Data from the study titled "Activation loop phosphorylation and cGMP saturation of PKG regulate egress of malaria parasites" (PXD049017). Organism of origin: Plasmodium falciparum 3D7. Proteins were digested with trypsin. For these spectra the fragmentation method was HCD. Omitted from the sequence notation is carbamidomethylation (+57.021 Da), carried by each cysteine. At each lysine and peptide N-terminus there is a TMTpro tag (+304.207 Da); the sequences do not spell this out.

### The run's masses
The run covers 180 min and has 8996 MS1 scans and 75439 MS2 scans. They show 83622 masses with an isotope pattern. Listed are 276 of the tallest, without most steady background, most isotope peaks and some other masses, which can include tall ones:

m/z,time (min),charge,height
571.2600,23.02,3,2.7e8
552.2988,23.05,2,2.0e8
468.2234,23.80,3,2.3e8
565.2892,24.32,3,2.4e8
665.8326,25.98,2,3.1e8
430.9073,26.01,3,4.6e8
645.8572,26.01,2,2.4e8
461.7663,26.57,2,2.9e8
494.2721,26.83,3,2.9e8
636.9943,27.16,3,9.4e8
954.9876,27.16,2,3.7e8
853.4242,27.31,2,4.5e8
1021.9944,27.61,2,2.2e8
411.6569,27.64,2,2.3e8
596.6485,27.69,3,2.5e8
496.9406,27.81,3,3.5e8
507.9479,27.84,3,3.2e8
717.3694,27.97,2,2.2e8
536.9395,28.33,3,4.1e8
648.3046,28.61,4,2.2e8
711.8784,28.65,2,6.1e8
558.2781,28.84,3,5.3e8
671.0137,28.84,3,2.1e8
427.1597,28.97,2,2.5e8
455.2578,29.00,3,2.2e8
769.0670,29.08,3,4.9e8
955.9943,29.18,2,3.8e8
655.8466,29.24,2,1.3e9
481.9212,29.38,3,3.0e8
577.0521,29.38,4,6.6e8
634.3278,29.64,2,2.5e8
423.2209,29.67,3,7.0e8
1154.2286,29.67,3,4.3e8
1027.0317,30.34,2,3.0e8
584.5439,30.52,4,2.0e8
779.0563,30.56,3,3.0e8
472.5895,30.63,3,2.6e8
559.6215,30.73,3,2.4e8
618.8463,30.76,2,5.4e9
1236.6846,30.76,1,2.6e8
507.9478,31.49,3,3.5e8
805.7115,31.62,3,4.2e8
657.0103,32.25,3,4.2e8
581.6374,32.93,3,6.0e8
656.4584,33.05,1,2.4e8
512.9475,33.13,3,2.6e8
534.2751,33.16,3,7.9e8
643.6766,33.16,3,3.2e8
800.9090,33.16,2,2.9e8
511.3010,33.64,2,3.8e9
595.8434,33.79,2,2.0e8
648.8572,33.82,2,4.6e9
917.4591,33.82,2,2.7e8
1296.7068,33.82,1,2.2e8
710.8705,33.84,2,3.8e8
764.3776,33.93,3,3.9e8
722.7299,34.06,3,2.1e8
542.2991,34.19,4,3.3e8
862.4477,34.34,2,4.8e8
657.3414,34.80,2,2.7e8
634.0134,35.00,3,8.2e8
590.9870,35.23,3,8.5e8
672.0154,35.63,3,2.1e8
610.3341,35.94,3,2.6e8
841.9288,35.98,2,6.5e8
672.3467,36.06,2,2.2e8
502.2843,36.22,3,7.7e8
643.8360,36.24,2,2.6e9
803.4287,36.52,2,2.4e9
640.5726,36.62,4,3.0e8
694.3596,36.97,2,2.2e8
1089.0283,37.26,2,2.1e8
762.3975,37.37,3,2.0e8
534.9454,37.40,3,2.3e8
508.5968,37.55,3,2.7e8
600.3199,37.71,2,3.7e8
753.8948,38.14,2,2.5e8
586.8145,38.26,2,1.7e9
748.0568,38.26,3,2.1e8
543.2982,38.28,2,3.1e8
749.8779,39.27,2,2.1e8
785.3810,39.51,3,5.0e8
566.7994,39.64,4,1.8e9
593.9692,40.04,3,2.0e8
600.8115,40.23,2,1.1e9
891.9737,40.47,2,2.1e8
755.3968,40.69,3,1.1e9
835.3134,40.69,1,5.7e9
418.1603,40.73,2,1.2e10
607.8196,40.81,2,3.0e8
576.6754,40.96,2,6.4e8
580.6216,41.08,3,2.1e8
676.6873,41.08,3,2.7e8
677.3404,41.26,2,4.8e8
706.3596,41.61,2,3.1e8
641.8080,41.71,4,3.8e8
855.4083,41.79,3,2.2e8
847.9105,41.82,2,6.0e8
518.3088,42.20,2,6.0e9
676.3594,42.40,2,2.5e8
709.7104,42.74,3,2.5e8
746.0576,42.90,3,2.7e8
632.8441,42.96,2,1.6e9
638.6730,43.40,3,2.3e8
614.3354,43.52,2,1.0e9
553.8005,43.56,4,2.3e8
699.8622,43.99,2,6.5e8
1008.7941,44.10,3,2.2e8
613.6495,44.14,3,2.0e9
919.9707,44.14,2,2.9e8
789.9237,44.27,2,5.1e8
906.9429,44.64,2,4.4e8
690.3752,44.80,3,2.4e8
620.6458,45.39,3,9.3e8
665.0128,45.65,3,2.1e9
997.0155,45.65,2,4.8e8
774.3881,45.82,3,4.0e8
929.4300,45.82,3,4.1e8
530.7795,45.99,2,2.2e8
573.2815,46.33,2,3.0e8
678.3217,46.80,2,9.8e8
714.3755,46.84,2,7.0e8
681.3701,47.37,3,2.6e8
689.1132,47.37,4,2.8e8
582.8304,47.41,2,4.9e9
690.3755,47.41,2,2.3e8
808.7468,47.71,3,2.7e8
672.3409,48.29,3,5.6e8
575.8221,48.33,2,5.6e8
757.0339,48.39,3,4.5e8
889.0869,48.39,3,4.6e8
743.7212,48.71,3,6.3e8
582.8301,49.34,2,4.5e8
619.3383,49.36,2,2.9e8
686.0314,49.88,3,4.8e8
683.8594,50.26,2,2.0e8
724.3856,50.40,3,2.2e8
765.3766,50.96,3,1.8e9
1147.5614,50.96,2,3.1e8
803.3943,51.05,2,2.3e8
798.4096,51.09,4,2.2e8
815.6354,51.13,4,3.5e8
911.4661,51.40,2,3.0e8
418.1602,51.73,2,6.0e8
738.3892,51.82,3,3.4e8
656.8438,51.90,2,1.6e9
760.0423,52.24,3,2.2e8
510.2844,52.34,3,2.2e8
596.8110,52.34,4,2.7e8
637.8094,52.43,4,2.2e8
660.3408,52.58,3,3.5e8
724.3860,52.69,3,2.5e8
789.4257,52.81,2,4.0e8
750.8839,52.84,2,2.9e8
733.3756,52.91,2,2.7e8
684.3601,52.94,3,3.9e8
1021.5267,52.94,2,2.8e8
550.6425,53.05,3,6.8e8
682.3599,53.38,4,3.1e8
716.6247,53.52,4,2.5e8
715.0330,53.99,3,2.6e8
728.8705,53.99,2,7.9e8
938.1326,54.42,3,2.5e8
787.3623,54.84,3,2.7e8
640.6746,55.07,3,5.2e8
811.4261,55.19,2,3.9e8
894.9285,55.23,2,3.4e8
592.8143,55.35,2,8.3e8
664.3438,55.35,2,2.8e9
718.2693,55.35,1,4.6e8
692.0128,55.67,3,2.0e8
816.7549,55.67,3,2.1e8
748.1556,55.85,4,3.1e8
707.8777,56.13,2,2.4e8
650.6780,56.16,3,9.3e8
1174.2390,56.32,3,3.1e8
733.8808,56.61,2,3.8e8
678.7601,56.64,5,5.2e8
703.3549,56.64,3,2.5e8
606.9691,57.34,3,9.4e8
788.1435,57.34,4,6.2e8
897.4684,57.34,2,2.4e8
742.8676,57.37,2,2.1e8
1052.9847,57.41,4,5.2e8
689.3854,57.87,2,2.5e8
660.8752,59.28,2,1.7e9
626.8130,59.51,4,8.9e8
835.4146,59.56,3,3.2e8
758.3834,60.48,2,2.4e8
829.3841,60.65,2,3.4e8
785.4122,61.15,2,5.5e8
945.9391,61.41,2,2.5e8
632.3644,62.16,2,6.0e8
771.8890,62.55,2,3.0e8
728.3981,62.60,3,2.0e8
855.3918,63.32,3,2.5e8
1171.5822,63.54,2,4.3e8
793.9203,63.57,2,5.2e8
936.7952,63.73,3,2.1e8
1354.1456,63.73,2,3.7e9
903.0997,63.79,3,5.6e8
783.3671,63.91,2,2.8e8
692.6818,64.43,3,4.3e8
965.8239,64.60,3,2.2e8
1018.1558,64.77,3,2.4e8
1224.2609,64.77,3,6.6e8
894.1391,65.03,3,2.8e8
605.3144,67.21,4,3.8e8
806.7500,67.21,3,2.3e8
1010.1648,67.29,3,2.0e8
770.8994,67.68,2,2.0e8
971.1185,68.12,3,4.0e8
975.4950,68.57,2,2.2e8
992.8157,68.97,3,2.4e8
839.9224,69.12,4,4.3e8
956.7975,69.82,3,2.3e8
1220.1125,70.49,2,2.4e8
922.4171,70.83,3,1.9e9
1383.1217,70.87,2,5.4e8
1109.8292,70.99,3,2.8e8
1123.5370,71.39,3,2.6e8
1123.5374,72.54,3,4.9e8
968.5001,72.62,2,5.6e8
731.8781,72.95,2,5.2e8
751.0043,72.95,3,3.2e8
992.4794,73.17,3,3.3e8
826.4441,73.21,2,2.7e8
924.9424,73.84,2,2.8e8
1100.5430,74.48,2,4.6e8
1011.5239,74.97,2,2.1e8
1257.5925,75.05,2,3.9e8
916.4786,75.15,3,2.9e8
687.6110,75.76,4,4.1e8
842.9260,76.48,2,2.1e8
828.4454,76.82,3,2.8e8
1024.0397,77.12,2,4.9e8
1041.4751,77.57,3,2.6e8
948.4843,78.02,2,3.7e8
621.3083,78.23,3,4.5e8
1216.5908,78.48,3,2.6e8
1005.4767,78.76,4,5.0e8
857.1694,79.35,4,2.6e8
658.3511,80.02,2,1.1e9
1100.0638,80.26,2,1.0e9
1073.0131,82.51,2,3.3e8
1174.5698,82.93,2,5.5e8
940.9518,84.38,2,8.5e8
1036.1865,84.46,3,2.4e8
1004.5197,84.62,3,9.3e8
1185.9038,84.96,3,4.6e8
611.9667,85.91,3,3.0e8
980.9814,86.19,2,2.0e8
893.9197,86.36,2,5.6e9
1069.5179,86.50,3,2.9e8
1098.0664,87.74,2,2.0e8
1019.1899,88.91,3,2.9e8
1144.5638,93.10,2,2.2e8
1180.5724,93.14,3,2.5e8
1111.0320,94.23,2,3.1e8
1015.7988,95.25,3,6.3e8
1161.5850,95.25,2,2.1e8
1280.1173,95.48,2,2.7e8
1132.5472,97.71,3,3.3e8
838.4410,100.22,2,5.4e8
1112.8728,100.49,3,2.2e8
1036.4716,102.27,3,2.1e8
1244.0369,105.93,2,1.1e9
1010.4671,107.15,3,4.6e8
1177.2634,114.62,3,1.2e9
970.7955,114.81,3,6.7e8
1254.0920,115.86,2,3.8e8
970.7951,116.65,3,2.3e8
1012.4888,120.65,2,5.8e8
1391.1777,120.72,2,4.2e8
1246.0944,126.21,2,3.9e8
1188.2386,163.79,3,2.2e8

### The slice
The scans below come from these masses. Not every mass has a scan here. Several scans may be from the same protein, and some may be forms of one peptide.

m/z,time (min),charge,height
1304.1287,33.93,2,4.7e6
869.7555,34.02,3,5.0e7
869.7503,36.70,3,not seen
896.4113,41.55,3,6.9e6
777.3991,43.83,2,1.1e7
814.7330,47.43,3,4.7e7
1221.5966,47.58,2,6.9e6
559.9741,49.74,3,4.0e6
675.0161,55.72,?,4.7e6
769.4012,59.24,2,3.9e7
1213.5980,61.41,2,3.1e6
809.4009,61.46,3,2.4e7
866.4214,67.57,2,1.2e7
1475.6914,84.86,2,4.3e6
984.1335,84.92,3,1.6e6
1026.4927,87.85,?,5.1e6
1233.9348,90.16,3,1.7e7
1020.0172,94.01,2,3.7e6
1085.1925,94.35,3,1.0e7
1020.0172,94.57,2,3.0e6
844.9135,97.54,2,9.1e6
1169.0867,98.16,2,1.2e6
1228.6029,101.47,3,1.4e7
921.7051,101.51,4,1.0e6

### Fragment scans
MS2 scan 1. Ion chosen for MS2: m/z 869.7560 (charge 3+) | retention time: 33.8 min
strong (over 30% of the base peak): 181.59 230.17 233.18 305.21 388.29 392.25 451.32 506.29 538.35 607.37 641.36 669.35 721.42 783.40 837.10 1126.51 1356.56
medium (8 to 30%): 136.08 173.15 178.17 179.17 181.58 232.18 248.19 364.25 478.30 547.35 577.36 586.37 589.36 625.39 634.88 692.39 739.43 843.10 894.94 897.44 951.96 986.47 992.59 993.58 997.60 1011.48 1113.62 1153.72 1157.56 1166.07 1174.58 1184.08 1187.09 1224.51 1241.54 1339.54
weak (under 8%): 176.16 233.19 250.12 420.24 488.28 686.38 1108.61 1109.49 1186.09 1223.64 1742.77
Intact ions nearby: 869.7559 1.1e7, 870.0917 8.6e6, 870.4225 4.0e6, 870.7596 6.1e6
Likeliest peptide: SNYNNNDDDKNS[+79.9663]SK
Confidence: very likely, 95%
Lower-ranked matches: n/a
From: WD repeat-containing protein, putative (PF3D7_1004200, Q8IJZ5)
Fragment assignments:
Imm-Y: 136.08
intact tag: 305.21
a1: 364.25
b1: 392.25
y1: 451.32
a2: 478.30
b2-H2O: 488.28
b2: 506.29
y2: 538.35
KN internal: 547.35
y5-H3PO4++: 577.36
y3-H3PO4: 607.37
y6-H3PO4++: 634.88
a3: 641.36
b3: 669.35
y7-H3PO4++: 692.39
y4-H3PO4: 721.42
b4: 783.40
parent-H3PO4+++: 837.10
b10++: 894.94
b5: 897.44
b11++: 951.96
b12-H3PO4++: 986.47
b6: 1011.48
b7-NH3: 1109.49
b7: 1126.51
y5-H3PO4: 1153.72
b8-NH3: 1224.51
b8: 1241.54
b9-NH3: 1339.54
b9: 1356.56

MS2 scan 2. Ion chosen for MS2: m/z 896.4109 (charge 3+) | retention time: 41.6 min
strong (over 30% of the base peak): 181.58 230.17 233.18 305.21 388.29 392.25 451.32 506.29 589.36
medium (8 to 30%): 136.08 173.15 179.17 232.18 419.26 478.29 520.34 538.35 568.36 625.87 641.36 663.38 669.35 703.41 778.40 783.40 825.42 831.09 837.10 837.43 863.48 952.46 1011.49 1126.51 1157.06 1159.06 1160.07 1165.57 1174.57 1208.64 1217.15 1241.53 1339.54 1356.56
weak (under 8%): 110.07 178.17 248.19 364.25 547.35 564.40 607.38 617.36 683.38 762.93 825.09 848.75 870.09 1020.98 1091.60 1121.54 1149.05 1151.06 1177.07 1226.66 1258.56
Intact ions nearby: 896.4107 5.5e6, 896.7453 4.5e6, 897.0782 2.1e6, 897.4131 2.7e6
Relative to scan 1, this peptide measures about 79.96 Da heavier. The peaks in common include scan 1's b2, b3, b4, b6, b7, b8, b9 and y1.
Likeliest peptide: SNYNNNDDDKNS[+79.9663]S[+79.9663]K
Confidence: near certain, 99%
Lower-ranked matches: n/a
From: WD repeat-containing protein, putative (PF3D7_1004200, Q8IJZ5)
Fragment assignments:
Imm-Y: 136.08
intact tag: 305.21
a1: 364.25
b1: 392.25
y1: 451.32
a2: 478.29
b2: 506.29
y2-H3PO4: 520.34
a3: 641.36
b3: 669.35
b4: 783.40
b6: 1011.49
b7: 1126.51
b8: 1241.53
b9-NH3: 1339.54
b9: 1356.56

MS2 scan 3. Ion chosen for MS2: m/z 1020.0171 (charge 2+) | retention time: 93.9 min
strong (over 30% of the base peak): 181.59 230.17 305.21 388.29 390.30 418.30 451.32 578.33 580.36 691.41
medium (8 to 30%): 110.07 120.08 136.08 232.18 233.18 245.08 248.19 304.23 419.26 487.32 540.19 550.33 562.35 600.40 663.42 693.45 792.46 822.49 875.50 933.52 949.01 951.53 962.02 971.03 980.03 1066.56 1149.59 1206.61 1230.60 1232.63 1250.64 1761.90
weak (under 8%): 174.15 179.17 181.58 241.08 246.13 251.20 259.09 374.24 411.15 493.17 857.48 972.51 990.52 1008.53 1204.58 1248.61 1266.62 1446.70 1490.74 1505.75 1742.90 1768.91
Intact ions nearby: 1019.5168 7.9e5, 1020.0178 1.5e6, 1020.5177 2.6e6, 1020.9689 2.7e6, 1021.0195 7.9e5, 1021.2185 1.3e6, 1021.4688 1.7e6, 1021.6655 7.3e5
Likeliest peptide: ICITT[+79.9663]DEEIEK
Confidence: near certain, 99%
Lower-ranked matches: n/a
From: WD repeat-containing protein, putative (PF3D7_1004200, Q8IJZ5)
Fragment assignments:
EE-H2O internal: 241.08
DE internal: 245.08
EE internal: 259.09
intact tag: 305.21
a1: 390.30
b1: 418.30
y1: 451.32
a2: 550.33
y2-H2O: 562.35
b2: 578.33
y2: 580.36
a3: 663.42
b3: 691.41
y3: 693.45
b4: 792.46
y4: 822.49
b5-H3PO4: 875.50
y5-H2O: 933.52
y5: 951.53
parent-H3PO4++: 971.03
b6-H3PO4: 990.52
y6: 1066.56
y7-H3PO4: 1149.59
b8-H3PO4: 1248.61
y8-H3PO4: 1250.64
b10-H3PO4: 1490.74

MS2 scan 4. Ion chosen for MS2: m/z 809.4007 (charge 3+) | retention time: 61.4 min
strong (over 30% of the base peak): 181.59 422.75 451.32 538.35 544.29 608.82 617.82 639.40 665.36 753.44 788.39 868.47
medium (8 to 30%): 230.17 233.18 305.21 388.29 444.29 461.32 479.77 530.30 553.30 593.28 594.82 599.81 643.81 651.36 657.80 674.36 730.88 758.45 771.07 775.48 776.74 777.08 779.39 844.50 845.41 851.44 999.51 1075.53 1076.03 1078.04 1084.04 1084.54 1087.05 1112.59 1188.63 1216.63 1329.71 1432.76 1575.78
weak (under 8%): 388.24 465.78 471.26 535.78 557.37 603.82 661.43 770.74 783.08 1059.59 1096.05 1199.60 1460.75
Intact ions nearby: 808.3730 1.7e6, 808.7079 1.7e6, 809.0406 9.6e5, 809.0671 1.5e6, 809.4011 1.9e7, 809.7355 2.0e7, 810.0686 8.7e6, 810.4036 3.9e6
Likeliest peptide: RLSNS[+79.9663]NEELMDNTSK
Confidence: near certain, 99%
Lower-ranked matches: n/a
From: WD repeat-containing protein, putative (PF3D7_1004200, Q8IJZ5)
Fragment assignments:
intact tag: 305.21
b4++: 388.24
b5-H3PO4++: 422.75
y1: 451.32
b1: 461.32
b6-H3PO4++: 479.77
y2: 538.35
b7-H3PO4++: 544.29
b2-NH3: 557.37
b7++: 593.28
b8-H3PO4++: 608.82
y3: 639.40
b8++: 657.80
b3: 661.43
b9-H3PO4++: 665.36
b10-H3PO4++: 730.88
y4: 753.44
b4-NH3: 758.45
b4: 775.48
parent-H3PO4+++: 776.74
parent-H3PO4+++ isotope: 777.08
b11-H3PO4++: 788.39
b5-H3PO4: 844.50
b12-H3PO4++: 845.41
y5-NH3: 851.44
y5: 868.47
y6: 999.51
y7: 1112.59
b8-H3PO4: 1216.63
b9-H3PO4: 1329.71
b10-H3PO4: 1460.75
b11-H3PO4: 1575.78

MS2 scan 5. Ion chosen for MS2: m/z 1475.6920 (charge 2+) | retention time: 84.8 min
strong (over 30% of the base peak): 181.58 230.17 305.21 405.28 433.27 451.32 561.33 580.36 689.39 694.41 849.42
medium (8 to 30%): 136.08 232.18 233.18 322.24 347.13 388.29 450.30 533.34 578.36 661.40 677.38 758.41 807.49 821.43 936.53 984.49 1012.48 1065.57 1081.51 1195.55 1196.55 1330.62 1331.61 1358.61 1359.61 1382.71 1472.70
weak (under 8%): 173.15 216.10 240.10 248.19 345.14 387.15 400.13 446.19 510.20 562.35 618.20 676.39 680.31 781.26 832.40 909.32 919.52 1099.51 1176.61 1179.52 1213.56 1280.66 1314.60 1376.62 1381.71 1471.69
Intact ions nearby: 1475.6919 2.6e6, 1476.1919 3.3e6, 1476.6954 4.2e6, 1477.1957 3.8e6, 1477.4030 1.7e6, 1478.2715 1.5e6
Likeliest peptide: QQQCYSNYIT[+79.9663]SQEEINEK
Confidence: very likely, 85%
Lower-ranked matches: QQQCYS[+79.9663]NYITSQEEINEK - long shot, 10%
From: Mediator of RNA polymerase II transcription subunit 14 (PF3D7_0709300, Q8IBZ6)
Fragment assignments for the leading candidate:
Imm-Y: 136.08
SQ internal: 216.10
intact tag: 305.21
SQE internal: 345.14
QEE internal: 387.15
a1: 405.28
b1: 433.27
y1: 451.32
IT[+79.9663]SQ internal: 510.20
a2: 533.34
b2: 561.33
y2-H2O: 562.35
y2: 580.36
a3: 661.40
y3-H2O: 676.39
y3-NH3: 677.38
b3: 689.39
y3: 694.41
y4: 807.49
a4: 821.43
b4-NH3: 832.40
b4: 849.42
y5: 936.53
a5: 984.49
b5: 1012.48
y6: 1065.57
b6-H2O: 1081.51
b6: 1099.51
y7-NH3: 1176.61
b7: 1213.56
y8: 1280.66
b8-H2O: 1358.61
b8-H2O isotope: 1359.61
b8: 1376.62
b9-H2O: 1471.69
b9-H2O isotope: 1472.70

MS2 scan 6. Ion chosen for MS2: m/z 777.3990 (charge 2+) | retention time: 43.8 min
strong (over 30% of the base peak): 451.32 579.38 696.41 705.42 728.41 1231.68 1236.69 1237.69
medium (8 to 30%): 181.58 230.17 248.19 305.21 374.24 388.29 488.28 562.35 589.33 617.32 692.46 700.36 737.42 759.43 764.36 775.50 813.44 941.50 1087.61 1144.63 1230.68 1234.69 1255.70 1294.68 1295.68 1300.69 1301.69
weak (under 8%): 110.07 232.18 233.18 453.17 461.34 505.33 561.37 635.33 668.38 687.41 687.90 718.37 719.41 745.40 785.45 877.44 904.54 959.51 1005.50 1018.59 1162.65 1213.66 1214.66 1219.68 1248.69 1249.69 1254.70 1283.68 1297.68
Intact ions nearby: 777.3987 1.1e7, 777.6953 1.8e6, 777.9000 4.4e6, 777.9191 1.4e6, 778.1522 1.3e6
Likeliest peptide: S[+79.9663]NEM[+15.9949]IQK
Confidence: near certain, 99%
Lower-ranked matches: n/a
From: Mediator of RNA polymerase II transcription subunit 14 (PF3D7_0709300, Q8IBZ6)
Fragment assignments:
intact tag: 305.21
y1: 451.32
b2-H3PO4: 488.28
y2-H2O: 561.37
y2-NH3: 562.35
y2: 579.38
b3-H3PO4: 617.32
y3: 692.46
parent-H3PO4++: 728.41
parent-CH4SO++: 745.40
b4-H3PO4: 764.36
y4-CH4SO: 775.50
b5-H3PO4: 877.44
y5-CH4SO: 904.54
b6-H3PO4: 1005.50
y6-CH4SO: 1018.59

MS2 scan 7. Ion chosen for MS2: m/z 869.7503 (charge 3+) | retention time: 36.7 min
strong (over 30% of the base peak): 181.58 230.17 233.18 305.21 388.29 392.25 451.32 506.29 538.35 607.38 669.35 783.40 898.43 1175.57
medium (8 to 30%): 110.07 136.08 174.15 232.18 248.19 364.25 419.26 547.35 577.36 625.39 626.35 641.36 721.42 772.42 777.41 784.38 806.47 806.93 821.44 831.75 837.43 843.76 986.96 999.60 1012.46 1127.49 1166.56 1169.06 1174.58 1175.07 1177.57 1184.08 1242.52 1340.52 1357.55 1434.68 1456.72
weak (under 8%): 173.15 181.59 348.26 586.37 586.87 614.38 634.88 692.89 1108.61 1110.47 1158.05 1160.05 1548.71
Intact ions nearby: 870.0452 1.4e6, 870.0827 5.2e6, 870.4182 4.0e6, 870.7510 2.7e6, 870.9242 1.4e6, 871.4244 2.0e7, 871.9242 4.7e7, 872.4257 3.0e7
The same precursor as scan 1, but 3 min later. Recurring here: that scan's b1, b2, b3, b4, y1 and y2.
Likeliest peptide: SNYNNNDDDKNS[+79.9663]SK
Confidence: very likely, 90%
Lower-ranked matches: n/a
From: WD repeat-containing protein, putative (PF3D7_1004200, Q8IJZ5)
Fragment assignments:
Imm-Y: 136.08
intact tag: 305.21
a1: 364.25
b1: 392.25
y1: 451.32
b2: 506.29
y2: 538.35
y5-H3PO4++: 577.36
y3-H3PO4: 607.38
y5++: 626.35
y6-H3PO4++: 634.88
a3: 641.36
b3: 669.35
y4-H3PO4: 721.42
DDKN internal: 777.41
b4: 783.40
y9-H3PO4++: 806.93

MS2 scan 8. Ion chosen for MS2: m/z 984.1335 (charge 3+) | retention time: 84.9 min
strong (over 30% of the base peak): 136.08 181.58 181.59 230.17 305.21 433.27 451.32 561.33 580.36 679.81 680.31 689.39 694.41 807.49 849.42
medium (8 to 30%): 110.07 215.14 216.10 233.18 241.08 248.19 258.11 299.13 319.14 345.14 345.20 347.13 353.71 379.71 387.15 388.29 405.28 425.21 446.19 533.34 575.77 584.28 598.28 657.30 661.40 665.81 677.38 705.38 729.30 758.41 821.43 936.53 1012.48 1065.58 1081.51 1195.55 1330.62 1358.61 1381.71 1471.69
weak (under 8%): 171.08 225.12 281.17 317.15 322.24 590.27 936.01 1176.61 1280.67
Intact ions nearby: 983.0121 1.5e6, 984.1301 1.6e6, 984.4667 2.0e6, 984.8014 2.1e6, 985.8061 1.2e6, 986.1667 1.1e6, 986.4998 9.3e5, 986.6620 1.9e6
The same neutral mass as scan 5, at another charge and at about the same time. A modification may sit on another residue here, which would move the fragments between the two sites. Shared peaks include that scan's b5, y1, y2, y3, y4, y5, y6 and y8.
Likeliest peptide: QQQCYS[+79.9663]NYITSQEEINEK
Confidence: near certain, 99%
Lower-ranked matches: n/a
From: Mediator of RNA polymerase II transcription subunit 14 (PF3D7_0709300, Q8IBZ6)
Fragment assignments:
Imm-Y: 136.08
IT internal: 215.14
SQ internal: 216.10
QE internal: 258.11
TSQ-H2O internal: 299.13
intact tag: 305.21
TSQ internal: 317.15
SQE internal: 345.14
QEE internal: 387.15
a1: 405.28
b1: 433.27
TSQE internal: 446.19
y1: 451.32
a2: 533.34
b2: 561.33
y2: 580.36
a3: 661.40
y3-NH3: 677.38
b3: 689.39
y3: 694.41
y4: 807.49
a4: 821.43
b4: 849.42
y5: 936.53
b5: 1012.48
y6: 1065.58
b6-H3PO4: 1081.51
y7-NH3: 1176.61
y8: 1280.67
b8-H3PO4: 1358.61
y9: 1381.71
b9-H3PO4: 1471.69

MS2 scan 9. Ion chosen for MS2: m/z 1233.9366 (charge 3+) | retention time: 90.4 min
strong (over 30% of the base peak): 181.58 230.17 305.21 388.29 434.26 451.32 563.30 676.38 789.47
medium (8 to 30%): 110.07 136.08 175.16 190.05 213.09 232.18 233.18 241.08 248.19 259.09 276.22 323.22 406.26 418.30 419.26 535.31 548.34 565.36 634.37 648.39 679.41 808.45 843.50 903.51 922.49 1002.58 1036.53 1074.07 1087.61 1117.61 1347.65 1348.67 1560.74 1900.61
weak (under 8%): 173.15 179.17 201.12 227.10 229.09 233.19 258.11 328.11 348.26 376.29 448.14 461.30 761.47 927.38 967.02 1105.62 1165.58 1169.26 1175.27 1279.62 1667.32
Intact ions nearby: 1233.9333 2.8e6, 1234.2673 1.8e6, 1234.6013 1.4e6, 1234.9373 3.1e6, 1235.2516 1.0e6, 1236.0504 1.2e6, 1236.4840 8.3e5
Likeliest peptide: EELLNVDDDKM[+15.9949]S[+79.9663]VDINENNENNK
Confidence: near certain, 99%
Lower-ranked matches: n/a
From: WD repeat-containing protein, putative (PF3D7_1004200, Q8IJZ5)
Fragment assignments:
NN internal: 229.09
intact tag: 305.21
a1: 406.26
b1: 434.26
y1: 451.32
a2: 535.31
y2-NH3: 548.34
b2: 563.30
y2: 565.36
a3: 648.39
b3: 676.38
y3: 679.41
a4: 761.47
b4: 789.47
y4: 808.45
b5: 903.51
y5: 922.49
b6: 1002.58
y6: 1036.53
b7: 1117.61
y7: 1165.58
y8: 1279.62
b9: 1347.65
b9 isotope: 1348.67
y21-NH3++: 1560.74

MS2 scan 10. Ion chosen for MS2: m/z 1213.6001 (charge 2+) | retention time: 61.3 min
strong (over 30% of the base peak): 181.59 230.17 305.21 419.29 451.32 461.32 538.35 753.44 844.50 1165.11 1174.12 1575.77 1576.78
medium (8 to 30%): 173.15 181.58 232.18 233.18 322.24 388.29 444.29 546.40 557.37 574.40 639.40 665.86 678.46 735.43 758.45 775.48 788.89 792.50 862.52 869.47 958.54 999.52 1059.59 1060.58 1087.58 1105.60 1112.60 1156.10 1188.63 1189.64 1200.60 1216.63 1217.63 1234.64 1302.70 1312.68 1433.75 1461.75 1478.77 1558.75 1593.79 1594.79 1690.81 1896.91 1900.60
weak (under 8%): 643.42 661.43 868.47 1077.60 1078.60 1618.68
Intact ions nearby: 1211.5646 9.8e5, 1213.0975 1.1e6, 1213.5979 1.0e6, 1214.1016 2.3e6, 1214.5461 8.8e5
Same neutral mass as scan 4, in a different charge state and at about the same time. Shared peaks include scan 4's b4, y1, y2, y3, y4, y5, y6 and y7.
Likeliest peptide: RLSNS[+79.9663]NEELMDNTSK
Confidence: near certain, 99%
Lower-ranked matches: n/a
From: WD repeat-containing protein, putative (PF3D7_1004200, Q8IJZ5)
Fragment assignments:
intact tag: 305.21
y1: 451.32
b1: 461.32
y2: 538.35
a2: 546.40
b2-NH3: 557.37
b2: 574.40
y3: 639.40
b3-H2O: 643.42
b3: 661.43
y4-H2O: 735.43
y4: 753.44
b4-NH3: 758.45
b4: 775.48
b5-H3PO4: 844.50
y5: 868.47
b6-H3PO4: 958.54
y6: 999.52
b7-H3PO4: 1087.58
y7: 1112.60
b8-H3PO4: 1216.63
b8-H3PO4 isotope: 1217.63
b11-H3PO4: 1575.77

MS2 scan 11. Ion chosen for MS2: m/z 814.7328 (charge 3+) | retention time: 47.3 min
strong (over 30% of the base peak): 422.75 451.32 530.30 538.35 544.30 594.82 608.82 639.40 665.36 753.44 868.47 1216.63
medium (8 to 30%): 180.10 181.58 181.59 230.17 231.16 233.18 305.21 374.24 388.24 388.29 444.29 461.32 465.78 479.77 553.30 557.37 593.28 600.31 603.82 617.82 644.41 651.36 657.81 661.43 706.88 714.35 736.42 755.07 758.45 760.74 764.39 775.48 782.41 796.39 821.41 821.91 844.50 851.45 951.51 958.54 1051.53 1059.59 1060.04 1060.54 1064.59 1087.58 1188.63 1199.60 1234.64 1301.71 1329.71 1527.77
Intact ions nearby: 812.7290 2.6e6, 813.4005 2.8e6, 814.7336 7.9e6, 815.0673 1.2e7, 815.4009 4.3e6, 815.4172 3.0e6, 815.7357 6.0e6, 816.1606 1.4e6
Compared with scan 10, this peptide measures about 15.99 Da heavier. The peaks in common include that scan's b1, b3, b4, y1, y2, y3, y4 and y5.
Likeliest peptide: RLSNS[+79.9663]NEELM[+15.9949]DNTSK
Confidence: near certain, 99%
Lower-ranked matches: n/a
From: WD repeat-containing protein, putative (PF3D7_1004200, Q8IJZ5)
Fragment assignments:
b1++: 231.16
intact tag: 305.21
b4++: 388.24
b5-H3PO4++: 422.75
y1: 451.32
b1: 461.32
b6-H3PO4++: 479.77
y2: 538.35
b7-H3PO4++: 544.30
b2-NH3: 557.37
b7++: 593.28
b8-H3PO4++: 608.82
y3: 639.40
b3-NH3: 644.41
b8++: 657.81
b3: 661.43
b9-H3PO4++: 665.36
b9++: 714.35
y4-NH3: 736.42
y4: 753.44
b4-NH3: 758.45
b4: 775.48
b11-H3PO4++: 796.39
b5-H3PO4: 844.50
y5-NH3: 851.45
y5: 868.47
y6-CH4SO: 951.51
b6-H3PO4: 958.54
y7-CH4SO: 1064.59
b7-H3PO4: 1087.58
b8-H3PO4: 1216.63
b9-H3PO4: 1329.71

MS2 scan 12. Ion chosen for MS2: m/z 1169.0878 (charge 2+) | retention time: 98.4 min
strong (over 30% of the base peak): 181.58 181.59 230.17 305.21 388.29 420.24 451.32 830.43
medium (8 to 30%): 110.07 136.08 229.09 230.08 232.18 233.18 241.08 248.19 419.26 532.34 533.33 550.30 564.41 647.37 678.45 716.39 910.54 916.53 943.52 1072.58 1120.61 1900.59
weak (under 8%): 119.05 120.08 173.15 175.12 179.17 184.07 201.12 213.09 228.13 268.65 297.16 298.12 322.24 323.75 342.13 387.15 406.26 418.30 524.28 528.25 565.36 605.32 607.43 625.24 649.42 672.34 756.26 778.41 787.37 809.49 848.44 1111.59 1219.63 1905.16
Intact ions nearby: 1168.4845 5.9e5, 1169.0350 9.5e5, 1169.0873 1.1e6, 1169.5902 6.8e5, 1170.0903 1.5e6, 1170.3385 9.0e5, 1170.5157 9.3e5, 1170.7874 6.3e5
Likeliest peptide: DINS[+79.9663]NIQEETMNIK
Confidence: near certain, 98%
Lower-ranked matches: n/a
From: WD repeat-containing protein, putative (PF3D7_1004200, Q8IJZ5)
Fragment assignments:
intact tag: 305.21
QEE internal: 387.15
b1: 420.24
y1: 451.32
b2: 533.33
y2: 564.41
b3: 647.37
y3: 678.45
b4-H3PO4: 716.39
y4: 809.49
b5-H3PO4: 830.43
y5: 910.54
b6-H3PO4: 943.52

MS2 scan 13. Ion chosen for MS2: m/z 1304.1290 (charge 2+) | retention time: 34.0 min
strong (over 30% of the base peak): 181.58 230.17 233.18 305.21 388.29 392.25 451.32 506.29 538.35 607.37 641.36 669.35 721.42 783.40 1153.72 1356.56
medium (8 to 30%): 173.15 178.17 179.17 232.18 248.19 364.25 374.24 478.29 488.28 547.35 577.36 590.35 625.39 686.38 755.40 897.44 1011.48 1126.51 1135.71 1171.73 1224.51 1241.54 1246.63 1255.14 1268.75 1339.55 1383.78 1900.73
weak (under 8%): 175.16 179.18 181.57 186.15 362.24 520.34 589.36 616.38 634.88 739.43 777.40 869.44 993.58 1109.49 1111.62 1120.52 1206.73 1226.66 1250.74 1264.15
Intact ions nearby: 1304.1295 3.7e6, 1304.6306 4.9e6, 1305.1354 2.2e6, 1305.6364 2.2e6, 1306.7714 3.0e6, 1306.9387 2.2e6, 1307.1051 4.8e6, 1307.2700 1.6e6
Same neutral mass as scan 1, at another charge and at about the same time. The peaks in common include scan 1's b4, b5, b6, b7, b8, b9, y1 and y2.
Likeliest peptide: SNYNNNDDDKNS[+79.9663]SK
Confidence: very likely, 95%
Lower-ranked matches: n/a
From: WD repeat-containing protein, putative (PF3D7_1004200, Q8IJZ5)
Fragment assignments:
intact tag: 305.21
a1: 364.25
b1: 392.25
y1: 451.32
a2: 478.29
b2-H2O: 488.28
b2: 506.29
y2-H2O: 520.34
y2: 538.35
KN internal: 547.35
y3-H3PO4: 607.37
a3: 641.36
b3: 669.35
y4-H3PO4: 721.42
a4: 755.40
DDKN internal: 777.40
b4: 783.40
a5: 869.44
b5: 897.44
b6: 1011.48
b7-NH3: 1109.49
b7: 1126.51
y5-H3PO4: 1153.72
b8-NH3: 1224.51
b8: 1241.54
parent-H3PO4++: 1255.14
y6-H3PO4: 1268.75
b9-NH3: 1339.55
b9: 1356.56
y7-H3PO4: 1383.78

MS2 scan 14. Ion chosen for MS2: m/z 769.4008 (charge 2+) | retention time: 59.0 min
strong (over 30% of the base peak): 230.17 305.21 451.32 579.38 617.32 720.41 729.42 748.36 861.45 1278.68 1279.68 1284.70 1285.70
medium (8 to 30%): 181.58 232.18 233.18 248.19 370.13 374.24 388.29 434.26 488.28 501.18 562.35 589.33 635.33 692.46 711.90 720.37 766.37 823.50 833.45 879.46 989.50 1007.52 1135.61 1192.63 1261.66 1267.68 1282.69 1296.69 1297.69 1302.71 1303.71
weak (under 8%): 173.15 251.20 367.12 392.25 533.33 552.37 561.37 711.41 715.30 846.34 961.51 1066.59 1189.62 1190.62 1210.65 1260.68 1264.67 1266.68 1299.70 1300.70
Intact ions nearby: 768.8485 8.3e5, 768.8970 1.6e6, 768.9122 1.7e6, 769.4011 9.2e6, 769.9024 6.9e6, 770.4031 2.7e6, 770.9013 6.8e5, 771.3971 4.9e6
Relative to scan 6, the neutral mass is about 16.00 Da lighter. The peaks in common include that scan's y1, y2 and y3.
Likeliest peptide: S[+79.9663]NEMIQK
Confidence: near certain, 99%
Lower-ranked matches: n/a
From: Mediator of RNA polymerase II transcription subunit 14 (PF3D7_0709300, Q8IBZ6)
Fragment assignments:
intact tag: 305.21
y1: 451.32
b2-H3PO4: 488.28
y2-H2O: 561.37
y2-NH3: 562.35
y2: 579.38
b3-H3PO4: 617.32
y3: 692.46
b3: 715.30
parent-H3PO4++: 720.41
b4-H3PO4: 748.36
y4: 823.50
b4: 846.34
b5-H3PO4: 861.45
b6-H3PO4: 989.50
y6: 1066.59

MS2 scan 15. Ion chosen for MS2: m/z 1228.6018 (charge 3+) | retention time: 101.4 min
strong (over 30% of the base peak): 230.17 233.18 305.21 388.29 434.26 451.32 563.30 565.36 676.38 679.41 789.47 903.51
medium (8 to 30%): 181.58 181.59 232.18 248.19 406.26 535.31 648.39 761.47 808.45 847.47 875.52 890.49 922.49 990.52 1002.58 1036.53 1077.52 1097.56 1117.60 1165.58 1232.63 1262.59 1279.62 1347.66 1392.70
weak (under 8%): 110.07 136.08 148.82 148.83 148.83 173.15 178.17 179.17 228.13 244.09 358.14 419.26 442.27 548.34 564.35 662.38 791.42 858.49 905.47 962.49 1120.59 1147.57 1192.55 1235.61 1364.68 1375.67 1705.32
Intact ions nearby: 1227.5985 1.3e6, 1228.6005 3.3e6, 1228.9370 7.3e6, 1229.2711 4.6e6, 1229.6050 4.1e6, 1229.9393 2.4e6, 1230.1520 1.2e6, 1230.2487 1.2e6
Against scan 9, the neutral mass is about 16.00 Da lighter. Recurring here: scan 9's y1, y2, y3, y4, y5, y6, y7 and y8.
Likeliest peptide: EELLNVDDDKMS[+79.9663]VDINENNENNK
Confidence: near certain, 99%
Lower-ranked matches: n/a
From: WD repeat-containing protein, putative (PF3D7_1004200, Q8IJZ5)
Fragment assignments:
LN internal: 228.13
NE internal: 244.09
intact tag: 305.21
NEN internal: 358.14
a1: 406.26
b1: 434.26
y1: 451.32
a2: 535.31
y2-NH3: 548.34
b2: 563.30
y2: 565.36
a3: 648.39
y3-NH3: 662.38
b3: 676.38
y3: 679.41
a4: 761.47
b4: 789.47
y4-NH3: 791.42
y4: 808.45
a5: 875.52
b10++: 890.49
b5: 903.51
y5-NH3: 905.47
y5: 922.49
b12-H3PO4++: 990.52
b6: 1002.58
y6: 1036.53
b14-H3PO4++: 1097.56
b7: 1117.60
y7-H2O: 1147.57
y7: 1165.58
b8: 1232.63
y8-NH3: 1262.59
y8: 1279.62
b9: 1347.66
y9-NH3: 1375.67
y9: 1392.70

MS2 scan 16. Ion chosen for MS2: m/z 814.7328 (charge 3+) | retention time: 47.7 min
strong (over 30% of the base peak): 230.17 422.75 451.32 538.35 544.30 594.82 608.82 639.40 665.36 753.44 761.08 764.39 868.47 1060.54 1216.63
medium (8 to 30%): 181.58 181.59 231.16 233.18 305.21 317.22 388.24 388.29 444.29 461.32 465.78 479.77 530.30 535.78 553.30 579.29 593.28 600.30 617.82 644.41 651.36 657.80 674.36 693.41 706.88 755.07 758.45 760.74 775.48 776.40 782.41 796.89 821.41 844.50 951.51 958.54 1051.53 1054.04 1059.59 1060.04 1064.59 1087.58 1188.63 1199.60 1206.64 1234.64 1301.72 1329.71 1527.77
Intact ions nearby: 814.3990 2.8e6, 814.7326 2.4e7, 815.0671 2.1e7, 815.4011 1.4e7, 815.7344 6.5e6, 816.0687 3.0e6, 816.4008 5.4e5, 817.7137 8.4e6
The same precursor as scan 11 and at about the same time. Shared peaks include scan 11's b4++, b7++, b8++, y1, y2, y3, y4 and y5.
Likeliest peptide: RLSNS[+79.9663]NEELM[+15.9949]DNTSK
Confidence: near certain, 99%
Lower-ranked matches: n/a
From: WD repeat-containing protein, putative (PF3D7_1004200, Q8IJZ5)
Fragment assignments:
b1++: 231.16
intact tag: 305.21
b4++: 388.24
b5-H3PO4++: 422.75
y1: 451.32
b1: 461.32
b6-H3PO4++: 479.77
y2: 538.35
b7-H3PO4++: 544.30
b7++: 593.28
b8-H3PO4++: 608.82
y3: 639.40
b3-NH3: 644.41
b8++: 657.80
b9-H3PO4++: 665.36
y4: 753.44
b4-NH3: 758.45
b4: 775.48
b5-H3PO4: 844.50
y5: 868.47
y6-CH4SO: 951.51
b6-H3PO4: 958.54
y7-CH4SO: 1064.59
b7-H3PO4: 1087.58
b8-H3PO4: 1216.63
b9-H3PO4: 1329.71

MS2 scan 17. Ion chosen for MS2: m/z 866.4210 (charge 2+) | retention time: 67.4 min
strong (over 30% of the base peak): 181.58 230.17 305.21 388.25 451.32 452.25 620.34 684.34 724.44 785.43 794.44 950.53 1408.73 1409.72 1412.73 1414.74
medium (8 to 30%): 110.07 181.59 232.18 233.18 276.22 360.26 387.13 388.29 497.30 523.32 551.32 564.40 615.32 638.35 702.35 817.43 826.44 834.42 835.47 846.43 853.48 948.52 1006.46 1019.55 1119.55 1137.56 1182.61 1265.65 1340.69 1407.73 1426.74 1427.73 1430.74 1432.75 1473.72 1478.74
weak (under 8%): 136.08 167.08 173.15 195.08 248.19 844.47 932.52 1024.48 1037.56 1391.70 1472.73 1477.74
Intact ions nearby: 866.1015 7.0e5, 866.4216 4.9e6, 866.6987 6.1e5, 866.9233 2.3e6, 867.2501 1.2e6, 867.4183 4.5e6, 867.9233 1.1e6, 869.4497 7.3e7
Likeliest peptide: M[+15.9949]YS[+79.9663]PECIK
Confidence: near certain, 99%
Lower-ranked matches: n/a
From: WD repeat-containing protein, putative (PF3D7_1004200, Q8IJZ5)
Fragment assignments:
Imm-Y: 136.08
intact tag: 305.21
PEC internal: 387.13
y1: 451.32
b1: 452.25
b2-CH4SO: 551.32
y2: 564.40
b2: 615.32
b3-H3PO4: 684.34
y3: 724.44
parent-H3PO4++: 817.43
parent-CH4SO++: 834.42
y4-H2O: 835.47
y4: 853.48
y5-H2O: 932.52
y5: 950.53
y6-H3PO4: 1019.55
y7-H3PO4: 1182.61

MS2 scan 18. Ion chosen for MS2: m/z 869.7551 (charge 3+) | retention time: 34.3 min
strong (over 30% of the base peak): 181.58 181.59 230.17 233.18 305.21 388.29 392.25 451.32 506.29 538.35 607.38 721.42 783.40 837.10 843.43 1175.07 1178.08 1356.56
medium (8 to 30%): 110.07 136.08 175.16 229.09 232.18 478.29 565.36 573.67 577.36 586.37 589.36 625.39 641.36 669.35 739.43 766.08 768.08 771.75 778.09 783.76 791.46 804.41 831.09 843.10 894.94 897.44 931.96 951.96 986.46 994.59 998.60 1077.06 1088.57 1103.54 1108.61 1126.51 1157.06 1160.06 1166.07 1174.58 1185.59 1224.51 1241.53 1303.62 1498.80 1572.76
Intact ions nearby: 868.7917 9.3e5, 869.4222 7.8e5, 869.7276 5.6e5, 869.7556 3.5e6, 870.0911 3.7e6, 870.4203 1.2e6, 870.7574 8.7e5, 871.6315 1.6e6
The same neutral mass as scan 13, in a different charge state and at about the same time. The peaks in common include that scan's b3, b4, b5, b7, b8, b9, y1 and y2.
Likeliest peptide: SNYNNNDDDKNS[+79.9663]SK
Confidence: very likely, 95%
Lower-ranked matches: n/a
From: WD repeat-containing protein, putative (PF3D7_1004200, Q8IJZ5)
Fragment assignments:
Imm-Y: 136.08
intact tag: 305.21
b1: 392.25
y1: 451.32
a2: 478.29
b2: 506.29
y2: 538.35
y5-H3PO4++: 577.36
y3-H3PO4: 607.38
a3: 641.36
b3: 669.35
y4-H3PO4: 721.42
b4: 783.40
parent-H3PO4+++: 837.10
b10++: 894.94
b5: 897.44
b11++: 951.96
b12-H3PO4++: 986.46
b7: 1126.51
b8-NH3: 1224.51
b8: 1241.53
b9: 1356.56
y8-H3PO4: 1498.80

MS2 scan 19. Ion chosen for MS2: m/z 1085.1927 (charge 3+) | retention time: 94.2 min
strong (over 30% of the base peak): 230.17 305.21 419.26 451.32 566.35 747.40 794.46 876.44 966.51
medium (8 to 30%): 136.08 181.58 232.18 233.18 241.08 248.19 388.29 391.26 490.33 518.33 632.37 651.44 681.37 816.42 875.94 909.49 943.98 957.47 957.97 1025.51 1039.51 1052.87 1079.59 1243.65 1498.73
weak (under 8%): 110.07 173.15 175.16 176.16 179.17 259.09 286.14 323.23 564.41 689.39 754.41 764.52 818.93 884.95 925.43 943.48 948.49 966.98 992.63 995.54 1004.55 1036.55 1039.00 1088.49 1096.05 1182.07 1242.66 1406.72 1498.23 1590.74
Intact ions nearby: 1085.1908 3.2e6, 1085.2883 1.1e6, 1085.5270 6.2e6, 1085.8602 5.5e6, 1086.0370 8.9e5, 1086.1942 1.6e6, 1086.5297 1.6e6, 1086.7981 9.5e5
Likeliest peptide: NVNDS[+79.9663]KEEEDYYIGDIDDK
Confidence: near certain, 99%
Lower-ranked matches: n/a
From: WD repeat-containing protein, putative (PF3D7_1004200, Q8IJZ5)
Fragment assignments:
Imm-Y: 136.08
EE-H2O internal: 241.08
EE internal: 259.09
IGD internal: 286.14
intact tag: 305.21
a1: 391.26
b1: 419.26
y1: 451.32
a2: 490.33
b2: 518.33
y2: 566.35
b3: 632.37
y3: 681.37
b7-H3PO4++: 689.39
b4: 747.40
y4: 794.46
b5-H3PO4: 816.42
b10-H3PO4++: 875.94
b10-H3PO4++ isotope: 876.44
y5: 909.49
y6-H2O: 948.49
b11-H3PO4++: 957.47
b11-H3PO4++ isotope: 957.97
y6: 966.51
b12-H3PO4++: 1039.00
b12-H3PO4++ isotope: 1039.51
y7: 1079.59
y8: 1242.66
y8 isotope: 1243.65

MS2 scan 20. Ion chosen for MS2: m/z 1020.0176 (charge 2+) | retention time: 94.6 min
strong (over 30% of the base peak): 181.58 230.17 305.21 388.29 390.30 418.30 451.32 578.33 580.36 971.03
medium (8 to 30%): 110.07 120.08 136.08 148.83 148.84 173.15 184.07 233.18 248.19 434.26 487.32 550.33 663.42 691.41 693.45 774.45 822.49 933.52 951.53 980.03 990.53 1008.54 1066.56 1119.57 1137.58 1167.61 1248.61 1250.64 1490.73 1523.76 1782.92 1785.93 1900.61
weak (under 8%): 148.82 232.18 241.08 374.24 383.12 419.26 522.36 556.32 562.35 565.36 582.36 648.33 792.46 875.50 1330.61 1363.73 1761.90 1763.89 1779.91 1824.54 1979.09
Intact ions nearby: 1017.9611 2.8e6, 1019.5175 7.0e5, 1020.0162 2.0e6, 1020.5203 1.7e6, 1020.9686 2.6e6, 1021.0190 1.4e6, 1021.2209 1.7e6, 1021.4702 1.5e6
The same precursor as scan 3. A modification may sit on another residue here, which would move the fragments between the two sites. The peaks in common include scan 3's b2, b3, y1, y2, y3, y4, y5 and y6.
Likeliest peptide: ICIT[+79.9663]TDEEIEK
Confidence: likely, 70%
Lower-ranked matches: ICITT[+79.9663]DEEIEK - long shot, 25%
From: WD repeat-containing protein, putative (PF3D7_1004200, Q8IJZ5)
Fragment assignments for the leading candidate:
intact tag: 305.21
a1: 390.30
b1: 418.30
y1: 451.32
a2: 550.33
y2-H2O: 562.35
b2: 578.33
y2: 580.36
a3: 663.42
b3: 691.41
y3: 693.45
b4-H3PO4: 774.45
y4: 822.49
b5-H3PO4: 875.50
y5-H2O: 933.52
y5: 951.53
parent-H3PO4++: 971.03
b6-H3PO4: 990.53
y6: 1066.56
b7-H3PO4: 1119.57
y7: 1167.61
b8-H3PO4: 1248.61
y8-H3PO4: 1250.64
y8-H2O: 1330.61
y9-H3PO4: 1363.73
b10-H3PO4: 1490.73
y10-H3PO4: 1523.76

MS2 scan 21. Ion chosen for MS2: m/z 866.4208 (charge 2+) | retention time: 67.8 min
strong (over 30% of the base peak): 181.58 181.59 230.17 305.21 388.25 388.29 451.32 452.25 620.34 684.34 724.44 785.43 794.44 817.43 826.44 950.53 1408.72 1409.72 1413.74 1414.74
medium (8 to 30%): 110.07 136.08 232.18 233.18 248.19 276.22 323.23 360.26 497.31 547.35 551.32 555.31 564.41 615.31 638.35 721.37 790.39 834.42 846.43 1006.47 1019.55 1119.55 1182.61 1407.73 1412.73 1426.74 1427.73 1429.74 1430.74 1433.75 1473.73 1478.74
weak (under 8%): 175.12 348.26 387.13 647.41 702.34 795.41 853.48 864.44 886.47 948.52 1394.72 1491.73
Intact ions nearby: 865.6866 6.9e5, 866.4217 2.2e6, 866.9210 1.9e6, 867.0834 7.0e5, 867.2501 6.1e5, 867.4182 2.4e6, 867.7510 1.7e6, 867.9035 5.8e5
The same precursor as scan 17 and at about the same time. Shared peaks include scan 17's b1, b2, y1, y2, y3, y4 and y5.
Likeliest peptide: M[+15.9949]YS[+79.9663]PECIK
Confidence: near certain, 99%
Lower-ranked matches: n/a
From: WD repeat-containing protein, putative (PF3D7_1004200, Q8IJZ5)
Fragment assignments:
Imm-Y: 136.08
intact tag: 305.21
PEC internal: 387.13
y1: 451.32
b1: 452.25
b2-CH4SO: 551.32
y2: 564.41
b2: 615.31
b3-H3PO4: 684.34
y3: 724.44
parent-H3PO4++: 817.43
parent-CH4SO++: 834.42
y4: 853.48
y5: 950.53
y6-H3PO4: 1019.55
y7-H3PO4: 1182.61

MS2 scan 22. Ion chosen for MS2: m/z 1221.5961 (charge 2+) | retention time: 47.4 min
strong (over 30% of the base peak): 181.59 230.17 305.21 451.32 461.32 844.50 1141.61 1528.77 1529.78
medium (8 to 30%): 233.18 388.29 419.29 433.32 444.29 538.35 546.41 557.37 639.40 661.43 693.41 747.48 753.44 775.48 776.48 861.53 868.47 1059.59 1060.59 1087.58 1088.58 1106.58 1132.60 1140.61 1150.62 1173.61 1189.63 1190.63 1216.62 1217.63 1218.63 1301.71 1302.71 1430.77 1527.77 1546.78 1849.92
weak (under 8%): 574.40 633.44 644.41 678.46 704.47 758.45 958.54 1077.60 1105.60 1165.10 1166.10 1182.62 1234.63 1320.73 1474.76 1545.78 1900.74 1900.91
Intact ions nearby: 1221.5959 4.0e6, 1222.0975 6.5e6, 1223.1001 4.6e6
The same neutral mass as scan 11, in a different charge state and at about the same time. The peaks in common include scan 11's b1, b3, b4, y1, y2, y3, y4 and y5.
Likeliest peptide: RLSNS[+79.9663]NEELM[+15.9949]DNTSK
Confidence: near certain, 99%
Lower-ranked matches: n/a
From: WD repeat-containing protein, putative (PF3D7_1004200, Q8IJZ5)
Fragment assignments:
intact tag: 305.21
a1: 433.32
y1: 451.32
b1: 461.32
y2: 538.35
a2: 546.41
b2-NH3: 557.37
b2: 574.40
a3: 633.44
y3: 639.40
b3-NH3: 644.41
b3: 661.43
a4: 747.48
y4: 753.44
b4-NH3: 758.45
b4: 775.48
b5-H3PO4: 844.50
y5: 868.47
b6-H3PO4: 958.54
b7-H3PO4: 1087.58
b7-H3PO4 isotope: 1088.58
b8-H3PO4: 1216.62
b8-H3PO4 isotope: 1217.63
b8-H3PO4 2nd isotope: 1218.63

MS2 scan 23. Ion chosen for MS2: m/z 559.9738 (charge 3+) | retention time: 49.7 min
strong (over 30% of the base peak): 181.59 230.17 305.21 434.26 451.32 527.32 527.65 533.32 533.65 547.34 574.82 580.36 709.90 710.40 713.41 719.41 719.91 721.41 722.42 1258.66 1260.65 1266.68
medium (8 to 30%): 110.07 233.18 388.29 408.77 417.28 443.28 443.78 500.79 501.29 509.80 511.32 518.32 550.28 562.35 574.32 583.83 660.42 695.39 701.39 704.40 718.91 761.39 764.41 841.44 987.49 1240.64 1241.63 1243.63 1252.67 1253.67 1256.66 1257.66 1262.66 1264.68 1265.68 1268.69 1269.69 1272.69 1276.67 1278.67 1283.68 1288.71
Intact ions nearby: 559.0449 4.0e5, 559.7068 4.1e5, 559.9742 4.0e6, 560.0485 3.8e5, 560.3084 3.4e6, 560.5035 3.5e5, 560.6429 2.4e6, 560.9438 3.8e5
Likeliest peptide: EIIRS[+79.9663]DEK
Confidence: near certain, 99%
Lower-ranked matches: n/a
From: WD repeat-containing protein, putative (PF3D7_1004200, Q8IJZ5)
Fragment assignments:
intact tag: 305.21
b4++: 408.77
b1: 434.26
b5-H3PO4++: 443.28
y1: 451.32
b6-H3PO4++: 500.79
parent-H3PO4+++: 527.32
b2: 547.34
y2-H2O: 562.35
y2: 580.36
b3: 660.42
y3: 695.39
y4-H3PO4: 764.41

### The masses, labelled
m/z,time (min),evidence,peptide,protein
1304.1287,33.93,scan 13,SNYNNNDDDKNS[+79.9663]SK,"WD repeat-containing protein, putative (Q8IJZ5)"
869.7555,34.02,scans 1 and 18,SNYNNNDDDKNS[+79.9663]SK,"WD repeat-containing protein, putative (Q8IJZ5)"
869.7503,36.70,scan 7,SNYNNNDDDKNS[+79.9663]SK,"WD repeat-containing protein, putative (Q8IJZ5)"
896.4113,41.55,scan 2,SNYNNNDDDKNS[+79.9663]S[+79.9663]K,"WD repeat-containing protein, putative (Q8IJZ5)"
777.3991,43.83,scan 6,S[+79.9663]NEM[+15.9949]IQK,Mediator of RNA polymerase II transcription subunit 14 (Q8IBZ6)
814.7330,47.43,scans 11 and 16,RLSNS[+79.9663]NEELM[+15.9949]DNTSK,"WD repeat-containing protein, putative (Q8IJZ5)"
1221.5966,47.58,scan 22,RLSNS[+79.9663]NEELM[+15.9949]DNTSK,"WD repeat-containing protein, putative (Q8IJZ5)"
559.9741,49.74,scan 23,EIIRS[+79.9663]DEK,"WD repeat-containing protein, putative (Q8IJZ5)"
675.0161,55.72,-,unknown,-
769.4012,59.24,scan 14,S[+79.9663]NEMIQK,Mediator of RNA polymerase II transcription subunit 14 (Q8IBZ6)
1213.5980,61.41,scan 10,RLSNS[+79.9663]NEELMDNTSK,"WD repeat-containing protein, putative (Q8IJZ5)"
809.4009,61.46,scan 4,RLSNS[+79.9663]NEELMDNTSK,"WD repeat-containing protein, putative (Q8IJZ5)"
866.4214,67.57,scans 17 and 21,M[+15.9949]YS[+79.9663]PECIK,"WD repeat-containing protein, putative (Q8IJZ5)"
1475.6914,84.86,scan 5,QQQCYSNYIT[+79.9663]SQEEINEK (site uncertain),Mediator of RNA polymerase II transcription subunit 14 (Q8IBZ6)
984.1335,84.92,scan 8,QQQCYS[+79.9663]NYITSQEEINEK,Mediator of RNA polymerase II transcription subunit 14 (Q8IBZ6)
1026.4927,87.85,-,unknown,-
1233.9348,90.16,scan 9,EELLNVDDDKM[+15.9949]S[+79.9663]VDINENNENNK,"WD repeat-containing protein, putative (Q8IJZ5)"
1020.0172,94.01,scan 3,ICITT[+79.9663]DEEIEK,"WD repeat-containing protein, putative (Q8IJZ5)"
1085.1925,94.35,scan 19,NVNDS[+79.9663]KEEEDYYIGDIDDK,"WD repeat-containing protein, putative (Q8IJZ5)"
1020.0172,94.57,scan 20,ICIT[+79.9663]TDEEIEK (site uncertain),"WD repeat-containing protein, putative (Q8IJZ5)"
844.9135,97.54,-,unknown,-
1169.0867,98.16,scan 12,DINS[+79.9663]NIQEETMNIK,"WD repeat-containing protein, putative (Q8IJZ5)"
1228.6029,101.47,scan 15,EELLNVDDDKMS[+79.9663]VDINENNENNK,"WD repeat-containing protein, putative (Q8IJZ5)"
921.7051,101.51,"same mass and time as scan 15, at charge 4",EELLNVDDDKMS[+79.9663]VDINENNENNK,"WD repeat-containing protein, putative (Q8IJZ5)"

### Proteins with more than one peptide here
- Scans 1, 2, 3, 4, 7, 9, 10, 11, 12, 13, 15, 16, 17, 18, 19, 20, 21, 22 and 23: 8 peptides of WD repeat-containing protein, putative (PF3D7_1004200, Q8IJZ5). These scans cover residues 104-126, 337-355, 418-431, 904-926, 1292-1302, 2063-2076 and 2092-2099 of its 3013 residues.
- Scans 5, 6, 8 and 14: 2 peptides of Mediator of RNA polymerase II transcription subunit 14 (PF3D7_0709300, Q8IBZ6). These scans cover residues 251-268 and 1513-1519 of its 2729 residues.